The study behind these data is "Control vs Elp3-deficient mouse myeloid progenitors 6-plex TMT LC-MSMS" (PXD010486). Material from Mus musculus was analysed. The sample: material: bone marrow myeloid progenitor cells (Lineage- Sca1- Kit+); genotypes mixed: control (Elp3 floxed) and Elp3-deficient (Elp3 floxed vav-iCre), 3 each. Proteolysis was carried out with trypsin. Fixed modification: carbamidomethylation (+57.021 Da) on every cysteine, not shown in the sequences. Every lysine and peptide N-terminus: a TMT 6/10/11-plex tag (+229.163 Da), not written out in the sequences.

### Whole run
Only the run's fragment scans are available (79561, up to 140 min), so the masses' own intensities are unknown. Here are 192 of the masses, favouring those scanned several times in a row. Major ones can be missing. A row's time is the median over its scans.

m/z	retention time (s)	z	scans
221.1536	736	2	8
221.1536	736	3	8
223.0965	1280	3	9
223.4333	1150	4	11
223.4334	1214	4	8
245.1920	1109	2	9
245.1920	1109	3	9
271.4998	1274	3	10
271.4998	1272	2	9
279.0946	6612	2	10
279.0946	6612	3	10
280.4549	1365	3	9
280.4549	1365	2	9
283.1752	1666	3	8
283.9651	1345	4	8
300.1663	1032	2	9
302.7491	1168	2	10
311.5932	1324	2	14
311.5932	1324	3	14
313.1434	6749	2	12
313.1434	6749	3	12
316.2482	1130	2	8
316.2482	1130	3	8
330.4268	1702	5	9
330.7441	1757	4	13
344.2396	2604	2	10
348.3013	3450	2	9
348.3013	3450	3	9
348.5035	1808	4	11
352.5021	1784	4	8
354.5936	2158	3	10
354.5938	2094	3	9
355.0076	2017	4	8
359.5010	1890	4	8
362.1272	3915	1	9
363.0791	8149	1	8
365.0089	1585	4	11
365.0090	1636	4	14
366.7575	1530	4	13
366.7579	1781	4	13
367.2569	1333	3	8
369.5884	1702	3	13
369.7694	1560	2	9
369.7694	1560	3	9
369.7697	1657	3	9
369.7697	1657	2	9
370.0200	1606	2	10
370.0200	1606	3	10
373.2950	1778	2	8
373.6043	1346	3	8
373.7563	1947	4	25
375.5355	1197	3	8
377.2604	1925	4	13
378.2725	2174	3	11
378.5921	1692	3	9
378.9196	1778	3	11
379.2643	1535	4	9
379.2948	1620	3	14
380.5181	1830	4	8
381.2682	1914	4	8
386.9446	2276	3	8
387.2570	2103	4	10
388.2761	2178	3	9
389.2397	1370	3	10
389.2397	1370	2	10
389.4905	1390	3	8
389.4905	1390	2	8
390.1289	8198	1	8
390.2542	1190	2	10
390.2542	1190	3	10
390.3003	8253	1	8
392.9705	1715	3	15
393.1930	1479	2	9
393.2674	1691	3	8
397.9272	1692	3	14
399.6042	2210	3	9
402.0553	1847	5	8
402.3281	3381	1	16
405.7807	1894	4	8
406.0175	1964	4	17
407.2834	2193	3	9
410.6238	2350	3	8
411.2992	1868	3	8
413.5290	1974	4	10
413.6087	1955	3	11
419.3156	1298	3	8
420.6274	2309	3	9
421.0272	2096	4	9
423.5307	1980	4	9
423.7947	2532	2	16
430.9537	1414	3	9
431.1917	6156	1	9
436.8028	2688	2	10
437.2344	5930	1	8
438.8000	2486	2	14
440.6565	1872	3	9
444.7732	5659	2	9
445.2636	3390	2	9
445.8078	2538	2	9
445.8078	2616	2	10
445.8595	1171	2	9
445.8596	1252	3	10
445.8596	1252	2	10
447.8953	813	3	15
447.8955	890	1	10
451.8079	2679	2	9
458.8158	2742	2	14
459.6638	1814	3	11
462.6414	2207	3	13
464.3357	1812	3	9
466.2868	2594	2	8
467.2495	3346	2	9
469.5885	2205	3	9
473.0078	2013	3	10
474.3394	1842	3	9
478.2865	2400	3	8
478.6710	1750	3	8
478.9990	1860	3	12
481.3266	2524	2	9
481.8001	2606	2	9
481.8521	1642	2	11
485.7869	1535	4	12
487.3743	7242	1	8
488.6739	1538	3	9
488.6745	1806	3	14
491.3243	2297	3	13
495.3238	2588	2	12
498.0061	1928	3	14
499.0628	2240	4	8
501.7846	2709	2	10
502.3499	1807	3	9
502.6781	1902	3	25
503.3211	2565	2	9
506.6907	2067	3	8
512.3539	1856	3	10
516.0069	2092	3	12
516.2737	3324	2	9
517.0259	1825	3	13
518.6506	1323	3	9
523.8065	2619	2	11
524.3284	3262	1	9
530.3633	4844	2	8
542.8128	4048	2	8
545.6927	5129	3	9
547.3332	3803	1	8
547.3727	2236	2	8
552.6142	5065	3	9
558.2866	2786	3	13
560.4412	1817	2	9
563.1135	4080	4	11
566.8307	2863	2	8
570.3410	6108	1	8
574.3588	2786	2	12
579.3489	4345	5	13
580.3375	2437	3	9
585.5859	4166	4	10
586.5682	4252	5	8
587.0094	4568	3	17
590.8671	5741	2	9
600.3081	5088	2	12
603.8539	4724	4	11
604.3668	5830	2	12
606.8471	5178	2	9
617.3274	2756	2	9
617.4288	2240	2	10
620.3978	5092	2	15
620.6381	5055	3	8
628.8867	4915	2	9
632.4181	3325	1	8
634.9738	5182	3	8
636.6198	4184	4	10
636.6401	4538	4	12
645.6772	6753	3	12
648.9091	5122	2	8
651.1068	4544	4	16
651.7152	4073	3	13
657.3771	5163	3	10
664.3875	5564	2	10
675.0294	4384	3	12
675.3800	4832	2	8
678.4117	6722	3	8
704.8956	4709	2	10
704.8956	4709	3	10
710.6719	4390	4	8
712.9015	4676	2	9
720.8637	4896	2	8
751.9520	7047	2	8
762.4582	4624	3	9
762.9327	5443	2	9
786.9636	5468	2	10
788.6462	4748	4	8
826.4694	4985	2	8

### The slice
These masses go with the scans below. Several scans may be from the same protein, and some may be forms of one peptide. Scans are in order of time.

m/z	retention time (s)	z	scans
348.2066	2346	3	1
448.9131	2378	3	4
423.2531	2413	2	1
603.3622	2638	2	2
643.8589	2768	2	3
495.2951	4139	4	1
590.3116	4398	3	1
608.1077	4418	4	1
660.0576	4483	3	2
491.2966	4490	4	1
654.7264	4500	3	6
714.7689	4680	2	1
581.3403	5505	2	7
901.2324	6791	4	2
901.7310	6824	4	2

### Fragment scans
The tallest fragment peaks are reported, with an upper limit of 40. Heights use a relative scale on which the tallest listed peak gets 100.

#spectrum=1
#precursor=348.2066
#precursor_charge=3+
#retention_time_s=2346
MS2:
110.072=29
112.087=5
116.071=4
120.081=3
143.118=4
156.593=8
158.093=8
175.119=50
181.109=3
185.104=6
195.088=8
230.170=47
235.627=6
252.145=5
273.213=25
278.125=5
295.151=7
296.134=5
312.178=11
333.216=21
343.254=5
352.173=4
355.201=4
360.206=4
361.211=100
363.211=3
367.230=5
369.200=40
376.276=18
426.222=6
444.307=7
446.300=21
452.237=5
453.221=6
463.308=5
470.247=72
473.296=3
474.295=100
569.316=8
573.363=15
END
Peptide: MIVTGHR
Match probability: 99%
From: Lon protease homolog, mitochondrial (Lonp1, Q8CGK3)
Annotation: 110.072 (Imm-H); 112.087 (Imm-R-NH3); 156.593 (y2(2+)); 158.093 (y1-NH3); 175.119 (y1); 185.104 (y3(2+)); 195.088 (int GH); 230.170 (tag ion); 235.627 (y4(2+)); 278.125 (int TGH-H2O); 295.151 (y2-NH3); 296.134 (int TGH); 312.178 (y2); 333.216 (a1); 352.173 (y3-NH3); 361.211 (b1); 369.200 (y3); 446.300 (a2); 452.237 (y4-H2O); 453.221 (y4-NH3); 470.247 (y4); 474.295 (b2); 569.316 (y5); 573.363 (b3)

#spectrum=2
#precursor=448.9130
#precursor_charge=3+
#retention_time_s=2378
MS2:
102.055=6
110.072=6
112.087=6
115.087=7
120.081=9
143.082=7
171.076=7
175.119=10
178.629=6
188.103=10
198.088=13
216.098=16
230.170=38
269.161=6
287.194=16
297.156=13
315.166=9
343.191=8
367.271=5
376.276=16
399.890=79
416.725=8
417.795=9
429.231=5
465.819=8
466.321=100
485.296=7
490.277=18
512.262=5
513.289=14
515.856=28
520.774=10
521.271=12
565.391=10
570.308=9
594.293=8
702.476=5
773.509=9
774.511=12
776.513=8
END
Peptide: GPEGERPARF
Match probability: 70%
From: Small ribosomal subunit protein eS10 (Rps10, P63325), if the peptide is right
Annotation: 102.055 (Imm-E); 112.087 (Imm-R-NH3); 120.081 (Imm-F); 230.170 (tag ion); 287.194 (b1); 416.725 (y7(2+)); 485.296 (a3); 490.277 (y4); 513.289 (b3); 520.774 (y9-H2O(2+)); 521.271 (y9-H2O(2+) isotope); 570.308 (b4)

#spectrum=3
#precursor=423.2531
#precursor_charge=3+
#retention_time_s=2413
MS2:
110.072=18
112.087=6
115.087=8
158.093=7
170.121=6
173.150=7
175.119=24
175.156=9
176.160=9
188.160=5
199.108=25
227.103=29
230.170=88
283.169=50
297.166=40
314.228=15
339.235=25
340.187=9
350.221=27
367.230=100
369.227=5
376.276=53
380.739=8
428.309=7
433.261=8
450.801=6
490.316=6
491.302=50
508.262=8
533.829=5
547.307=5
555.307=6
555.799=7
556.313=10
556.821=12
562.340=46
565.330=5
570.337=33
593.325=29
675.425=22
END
Peptide: HPELADK
Match probability: 99%
From: Small ribosomal subunit protein eS10 (Rps10, P63325)
Annotation: 110.072 (Imm-H); 199.108 (int PE-CO); 227.103 (int PE); 230.170 (tag ion); 297.166 (b3(2+)); 339.235 (a1); 340.187 (int PEL); 367.230 (b1); 376.276 (y1); 491.302 (y2); 562.340 (y3); 565.330 (a3); 593.325 (b3); 675.425 (y4)

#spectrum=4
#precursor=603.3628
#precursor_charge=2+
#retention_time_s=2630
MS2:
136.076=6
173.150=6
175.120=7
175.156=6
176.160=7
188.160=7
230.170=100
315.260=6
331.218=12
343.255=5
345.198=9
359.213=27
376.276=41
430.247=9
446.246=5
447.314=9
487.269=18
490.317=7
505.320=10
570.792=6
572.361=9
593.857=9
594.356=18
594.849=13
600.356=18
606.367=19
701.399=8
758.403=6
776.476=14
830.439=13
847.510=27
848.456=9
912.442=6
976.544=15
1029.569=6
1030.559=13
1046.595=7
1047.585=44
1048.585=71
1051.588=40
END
Peptide: EAGITEK
Match probability: 99%
From: Triosephosphate isomerase (Tpi1, P17751)
Annotation: 230.170 (tag ion); 331.218 (a1); 359.213 (b1); 376.276 (y1); 430.247 (b2); 487.269 (b3); 505.320 (y2); 572.361 (a4); 594.356 (parent-H2O(2+)); 594.849 (parent-NH3(2+)); 600.356 (b4); 606.367 (y3); 701.399 (b5); 776.476 (y5); 830.439 (b6); 847.510 (y6)

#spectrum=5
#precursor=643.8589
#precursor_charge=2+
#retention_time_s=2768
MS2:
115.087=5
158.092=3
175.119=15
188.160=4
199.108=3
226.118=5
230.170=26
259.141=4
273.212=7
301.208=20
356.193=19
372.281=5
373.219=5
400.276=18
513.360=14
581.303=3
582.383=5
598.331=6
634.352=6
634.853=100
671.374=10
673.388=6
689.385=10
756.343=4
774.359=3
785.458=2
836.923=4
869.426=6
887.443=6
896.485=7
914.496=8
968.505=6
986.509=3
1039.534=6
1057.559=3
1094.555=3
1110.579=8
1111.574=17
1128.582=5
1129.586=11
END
Peptide: AVLCP[Oxidation]QPTR
Match probability: 75%
From: Ras-related C3 botulinum toxin substrate 2 (Rac2, Q05144), if the peptide is right
Annotation: 158.092 (y1-NH3); 175.119 (y1); 199.108 (int PT); 226.118 (int QP); 230.170 (tag ion); 259.141 (y2-NH3); 273.212 (a1); 301.208 (b1); 356.193 (y3-NH3); 372.281 (a2); 373.219 (y3); 400.276 (b2); 513.360 (b3); 634.853 (parent-H2O(2+)); 673.388 (b4); 756.343 (y6-H2O); 774.359 (y6); 869.426 (y7-H2O); 887.443 (y7); 896.485 (b6-H2O); 914.496 (b6); 968.505 (y8-H2O); 986.509 (y8)

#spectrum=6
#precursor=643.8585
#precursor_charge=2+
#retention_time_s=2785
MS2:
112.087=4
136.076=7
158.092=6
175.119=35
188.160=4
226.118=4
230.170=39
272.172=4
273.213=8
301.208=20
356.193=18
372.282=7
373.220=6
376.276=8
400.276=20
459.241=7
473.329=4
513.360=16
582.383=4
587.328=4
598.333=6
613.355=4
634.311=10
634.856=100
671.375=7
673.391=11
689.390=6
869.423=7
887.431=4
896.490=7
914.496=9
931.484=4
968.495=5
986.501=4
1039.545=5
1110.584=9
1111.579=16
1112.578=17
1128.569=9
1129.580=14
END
Peptide: AVLCP[Oxidation]QPTR
Match probability: 75%
From: Ras-related C3 botulinum toxin substrate 2 (Rac2, Q05144), if the peptide is right
Annotation: 112.087 (Imm-R-NH3); 158.092 (y1-NH3); 175.119 (y1); 226.118 (int QP); 230.170 (tag ion); 273.213 (a1); 301.208 (b1); 356.193 (y3-NH3); 372.282 (a2); 373.220 (y3); 400.276 (b2); 513.360 (b3); 634.856 (parent-H2O(2+)); 673.391 (b4); 869.423 (y7-H2O); 896.490 (b6-H2O); 914.496 (b6); 968.495 (y8-H2O); 986.501 (y8)

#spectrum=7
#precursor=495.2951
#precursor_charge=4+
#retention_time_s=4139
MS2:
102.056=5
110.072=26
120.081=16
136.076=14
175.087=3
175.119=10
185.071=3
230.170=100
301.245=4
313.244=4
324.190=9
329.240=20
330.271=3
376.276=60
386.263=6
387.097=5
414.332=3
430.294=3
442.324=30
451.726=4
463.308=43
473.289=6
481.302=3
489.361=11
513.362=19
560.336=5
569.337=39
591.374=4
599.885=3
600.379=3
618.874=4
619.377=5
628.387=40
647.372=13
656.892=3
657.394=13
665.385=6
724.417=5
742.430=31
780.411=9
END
Peptide: VIADNVKDW[Oxidation]SK
Match probability: 90%
From: Triosephosphate isomerase (Tpi1, P17751)
Annotation: 230.170 (tag ion); 301.245 (a1); 324.190 (y3-H2O(2+)); 329.240 (b1); 376.276 (y1); 414.332 (a2); 442.324 (b2); 463.308 (y2); 513.362 (b3); 560.336 (y5-H2O(2+)); 569.337 (y5(2+)); 591.374 (b7-NH3(2+)); 599.885 (b7(2+)); 618.874 (y6(2+)); 619.377 (y6(2+) isotope); 628.387 (b4); 647.372 (y3-H2O); 657.394 (b8(2+)); 665.385 (y3); 724.417 (b5-H2O); 742.430 (b5); 780.411 (y4)

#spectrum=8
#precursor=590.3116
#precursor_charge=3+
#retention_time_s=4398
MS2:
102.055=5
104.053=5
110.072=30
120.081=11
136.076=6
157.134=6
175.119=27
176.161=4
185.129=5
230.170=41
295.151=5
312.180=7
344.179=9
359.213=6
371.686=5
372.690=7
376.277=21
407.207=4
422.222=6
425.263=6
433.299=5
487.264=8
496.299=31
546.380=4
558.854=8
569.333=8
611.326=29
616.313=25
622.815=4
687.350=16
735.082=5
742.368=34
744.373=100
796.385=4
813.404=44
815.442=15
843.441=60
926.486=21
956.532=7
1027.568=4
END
Peptide: EQEAGVLAMDALHR
Match probability: 99%
From: B-TFIID TATA-box binding protein associated factor 1 (Btaf1, E9QAE3)
Annotation: 102.055 (Imm-E); 104.053 (Imm-M); 110.072 (Imm-H); 157.134 (int LA-CO); 175.119 (y1); 185.129 (int LA); 230.170 (tag ion); 295.151 (y2-NH3); 312.180 (y2); 359.213 (b1); 371.686 (y6(2+)); 407.207 (y7(2+)); 425.263 (y3); 496.299 (y4); 611.326 (y5); 616.313 (b3); 687.350 (b4); 742.368 (y6); 744.373 (b5); 796.385 (y7-NH3); 813.404 (y7); 815.442 (a6); 843.441 (b6); 926.486 (y8); 956.532 (b7); 1027.568 (b8)

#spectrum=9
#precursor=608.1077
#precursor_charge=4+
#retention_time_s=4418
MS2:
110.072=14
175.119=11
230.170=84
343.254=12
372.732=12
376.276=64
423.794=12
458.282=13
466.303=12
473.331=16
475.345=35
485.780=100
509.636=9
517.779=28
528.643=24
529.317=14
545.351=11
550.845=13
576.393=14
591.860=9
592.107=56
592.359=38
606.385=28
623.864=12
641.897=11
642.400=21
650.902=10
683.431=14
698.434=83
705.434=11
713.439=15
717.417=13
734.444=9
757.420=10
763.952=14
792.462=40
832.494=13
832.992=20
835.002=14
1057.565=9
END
Peptide: IEGLAPKLDPEEM[Oxidation]KR
Match probability: 90%
From: Mitochondrial import receptor subunit TOM5 homolog (Tomm5, B1AXP6)
Annotation: 175.119 (y1); 230.170 (tag ion); 343.254 (b1); 485.780 (y6-CH4SO(2+)); 517.779 (y6(2+)); 529.317 (b3); 592.107 (parent-CH4SO(4+)); 592.359 (parent-CH4SO(4+) isotope); 642.400 (b4); 698.434 (b9(2+)); 713.439 (b5)

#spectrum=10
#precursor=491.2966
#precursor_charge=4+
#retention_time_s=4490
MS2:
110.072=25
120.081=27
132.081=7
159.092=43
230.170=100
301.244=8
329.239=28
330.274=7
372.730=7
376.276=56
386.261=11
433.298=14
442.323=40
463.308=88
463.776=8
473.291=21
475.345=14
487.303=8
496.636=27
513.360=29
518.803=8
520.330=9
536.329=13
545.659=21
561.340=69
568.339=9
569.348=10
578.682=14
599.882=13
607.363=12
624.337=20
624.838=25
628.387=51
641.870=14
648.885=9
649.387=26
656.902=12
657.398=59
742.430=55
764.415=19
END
Relative to scan 7, this peptide measures about 15.99 Da lighter. Recurring here: that scan's b2, b3, b4, b5, b7(2+), b8(2+), y1 and y2. Moved by the same mass, divided by the ion's charge: scan 7's y3 to 649.387, y4 to 764.415, y5(2+) to 561.340.
Peptide: VIADNVKDWSK
Match probability: 99%
From: Triosephosphate isomerase (Tpi1, P17751)
Annotation: 159.092 (Imm-W); 230.170 (tag ion); 301.244 (a1); 329.239 (b1); 376.276 (y1); 442.323 (b2); 463.308 (y2); 473.291 (int KD); 513.360 (b3); 561.340 (y5(2+)); 599.882 (b7(2+)); 628.387 (b4); 648.885 (b8-NH3(2+)); 649.387 (y3); 657.398 (b8(2+)); 742.430 (b5); 764.415 (y4)

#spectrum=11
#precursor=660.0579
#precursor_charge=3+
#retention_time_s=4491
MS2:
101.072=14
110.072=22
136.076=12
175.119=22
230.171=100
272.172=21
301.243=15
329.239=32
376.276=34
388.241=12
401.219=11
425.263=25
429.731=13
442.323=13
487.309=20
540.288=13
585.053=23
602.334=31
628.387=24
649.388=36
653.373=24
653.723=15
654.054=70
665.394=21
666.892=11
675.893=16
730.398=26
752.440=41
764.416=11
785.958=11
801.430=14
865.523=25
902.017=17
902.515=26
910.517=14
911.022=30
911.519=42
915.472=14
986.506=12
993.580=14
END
Peptide: unidentified

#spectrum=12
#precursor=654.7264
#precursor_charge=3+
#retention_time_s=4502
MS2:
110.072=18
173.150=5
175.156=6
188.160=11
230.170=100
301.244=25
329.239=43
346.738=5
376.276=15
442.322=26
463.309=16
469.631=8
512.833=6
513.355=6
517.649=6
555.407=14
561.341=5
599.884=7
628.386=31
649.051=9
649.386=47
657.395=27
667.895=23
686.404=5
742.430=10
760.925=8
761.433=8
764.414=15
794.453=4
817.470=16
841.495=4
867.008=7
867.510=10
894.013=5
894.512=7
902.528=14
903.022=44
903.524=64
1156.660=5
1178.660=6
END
The same neutral mass as scan 10, in a different charge state and at about the same time. Recurring here: scan 10's b5, b7(2+), b8(2+), y1, y2, y3, y4 and y5(2+).
Peptide: VIADNVKDWSK
Match probability: 99%
From: Triosephosphate isomerase (Tpi1, P17751)
Annotation: 230.170 (tag ion); 301.244 (a1); 329.239 (b1); 376.276 (y1); 442.322 (b2); 463.309 (y2); 513.355 (b3); 561.341 (y5(2+)); 599.884 (b7(2+)); 628.386 (b4); 649.051 (parent-NH3(3+)); 649.386 (y3); 657.395 (b8(2+)); 667.895 (y7(2+)); 686.404 (int DNVK); 742.430 (b5); 760.925 (y9(2+)); 761.433 (y9(2+) isotope); 764.414 (y4); 817.470 (y10(2+)); 841.495 (b6)

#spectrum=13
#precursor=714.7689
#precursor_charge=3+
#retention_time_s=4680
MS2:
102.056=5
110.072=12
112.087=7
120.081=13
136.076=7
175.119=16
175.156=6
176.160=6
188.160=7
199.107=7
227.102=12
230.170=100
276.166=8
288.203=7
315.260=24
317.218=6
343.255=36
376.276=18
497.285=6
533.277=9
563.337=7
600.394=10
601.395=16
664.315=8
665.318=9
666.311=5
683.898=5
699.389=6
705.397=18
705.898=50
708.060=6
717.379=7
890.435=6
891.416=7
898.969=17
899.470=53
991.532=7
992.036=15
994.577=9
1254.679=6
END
Peptide: EMLNISGPPLKAGK
Match probability: 60%
From: Cytosol aminopeptidase (Lap3, Q9CPY7), if the peptide is right
Annotation: 102.056 (Imm-E); 230.170 (tag ion); 376.276 (y1); 717.379 (b4); 899.470 (b6-H2O)

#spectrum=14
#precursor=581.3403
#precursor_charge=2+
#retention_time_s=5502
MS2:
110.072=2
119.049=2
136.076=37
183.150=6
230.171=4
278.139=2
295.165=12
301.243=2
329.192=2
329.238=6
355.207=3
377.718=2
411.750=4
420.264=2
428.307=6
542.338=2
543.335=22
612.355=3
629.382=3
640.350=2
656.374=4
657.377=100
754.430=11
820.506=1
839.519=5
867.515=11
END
Peptide: VVDNPIYL
Match probability: 99%
From: Lon protease homolog, mitochondrial (Lonp1, Q8CGK3)
Annotation: 136.076 (Imm-Y); 230.171 (tag ion); 295.165 (y2); 301.243 (a1); 329.238 (b1); 428.307 (b2); 543.335 (b3); 629.382 (a4); 640.350 (b4-NH3); 657.377 (b4); 754.430 (b5); 839.519 (a6); 867.515 (b6)

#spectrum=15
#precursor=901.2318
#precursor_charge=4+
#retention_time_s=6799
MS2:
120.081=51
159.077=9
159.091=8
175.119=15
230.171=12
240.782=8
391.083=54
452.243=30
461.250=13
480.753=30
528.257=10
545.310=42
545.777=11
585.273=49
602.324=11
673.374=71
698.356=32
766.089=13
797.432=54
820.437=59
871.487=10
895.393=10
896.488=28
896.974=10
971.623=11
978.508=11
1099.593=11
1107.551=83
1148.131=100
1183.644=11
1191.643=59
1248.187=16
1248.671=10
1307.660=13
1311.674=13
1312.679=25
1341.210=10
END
Peptide: VTN[Deamidated]GAFTGEISPGMIKDLGATWVVLGHSER
Match probability: 95%
From: Triosephosphate isomerase (Tpi1, P17751)
Annotation: 120.081 (Imm-F); 159.077 (int TG); 159.091 (Imm-W); 175.119 (y1); 230.171 (tag ion); 528.257 (y4); 545.310 (b3); 585.273 (y5); 602.324 (b4); 673.374 (b5); 698.356 (y6); 797.432 (y7); 820.437 (b6); 871.487 (int PGMIKD); 896.488 (y8); 896.974 (parent-NH3(4+)); 978.508 (b8); 1099.593 (y18(2+)); 1107.551 (b9); 1148.131 (y19(2+)); 1183.644 (y10); 1191.643 (y20(2+)); 1248.187 (y21(2+)); 1307.660 (b11); 1311.674 (y12); 1341.210 (y23(2+))

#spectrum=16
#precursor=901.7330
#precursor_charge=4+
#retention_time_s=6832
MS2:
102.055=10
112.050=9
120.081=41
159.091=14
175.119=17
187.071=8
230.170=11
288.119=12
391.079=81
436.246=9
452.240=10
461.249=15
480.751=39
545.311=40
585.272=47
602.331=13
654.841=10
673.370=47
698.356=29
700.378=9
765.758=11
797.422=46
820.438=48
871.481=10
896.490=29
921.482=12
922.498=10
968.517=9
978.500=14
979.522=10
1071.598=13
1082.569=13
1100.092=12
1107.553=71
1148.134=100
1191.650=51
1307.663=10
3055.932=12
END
Peptide: VTN[Deamidated]GAFTGEISPGMIKDLGATWVVLGHSER at M+2
Match probability: 90%
From: Triosephosphate isomerase (Tpi1, P17751)
Annotation: 102.055 (Imm-E); 120.081 (Imm-F); 159.091 (Imm-W); 175.119 (y1); 187.071 (int GE); 230.170 (tag ion); 288.119 (int TGE); 545.311 (b3); 585.272 (y5); 602.331 (b4); 673.370 (b5); 698.356 (y6); 765.758 (y19(3+)); 797.422 (y7); 820.438 (b6); 896.490 (y8); 921.482 (b7); 978.500 (b8); 1082.569 (y9); 1107.553 (b9); 1148.134 (y19(2+)); 1191.650 (y20(2+)); 1307.663 (b11)

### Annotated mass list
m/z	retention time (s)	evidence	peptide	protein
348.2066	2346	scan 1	MIVTGHR	Lonp1
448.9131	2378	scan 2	GPEGERPARF (uncertain)	Rps10, if the peptide is right
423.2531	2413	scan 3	HPELADK	Rps10
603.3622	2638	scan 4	EAGITEK	Tpi1
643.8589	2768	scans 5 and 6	AVLCP[Oxidation]QPTR (uncertain)	Rac2, if the peptide is right
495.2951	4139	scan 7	VIADNVKDW[Oxidation]SK	Tpi1
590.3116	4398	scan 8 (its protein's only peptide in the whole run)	EQEAGVLAMDALHR	Btaf1 (rests on one peptide)
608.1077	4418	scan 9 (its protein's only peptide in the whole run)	IEGLAPKLDPEEM[Oxidation]KR	Tomm5 (rests on one peptide)
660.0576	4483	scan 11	unassigned	-
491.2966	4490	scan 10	VIADNVKDWSK	Tpi1
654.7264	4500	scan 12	VIADNVKDWSK	Tpi1
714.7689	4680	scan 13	EMLNISGPPLKAGK (uncertain)	Lap3, if the peptide is right
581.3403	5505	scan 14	VVDNPIYL	Lonp1
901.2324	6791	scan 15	VTN[Deamidated]GAFTGEISPGMIKDLGATWVVLGHSER	Tpi1
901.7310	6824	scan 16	VTN[Deamidated]GAFTGEISPGMIKDLGATWVVLGHSER at M+2	Tpi1

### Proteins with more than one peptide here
- Scans 1 and 14: 2 peptides of Lon protease homolog, mitochondrial (Lonp1, Q8CGK3). These scans cover residues 194-200 and 313-320 of its 949 residues.
- Scans 4, 7, 10, 12, 15 and 16: 3 peptides of Triosephosphate isomerase (Tpi1, P17751). These scans cover residues 70-99, 136-142 and 150-160 of its 249 residues.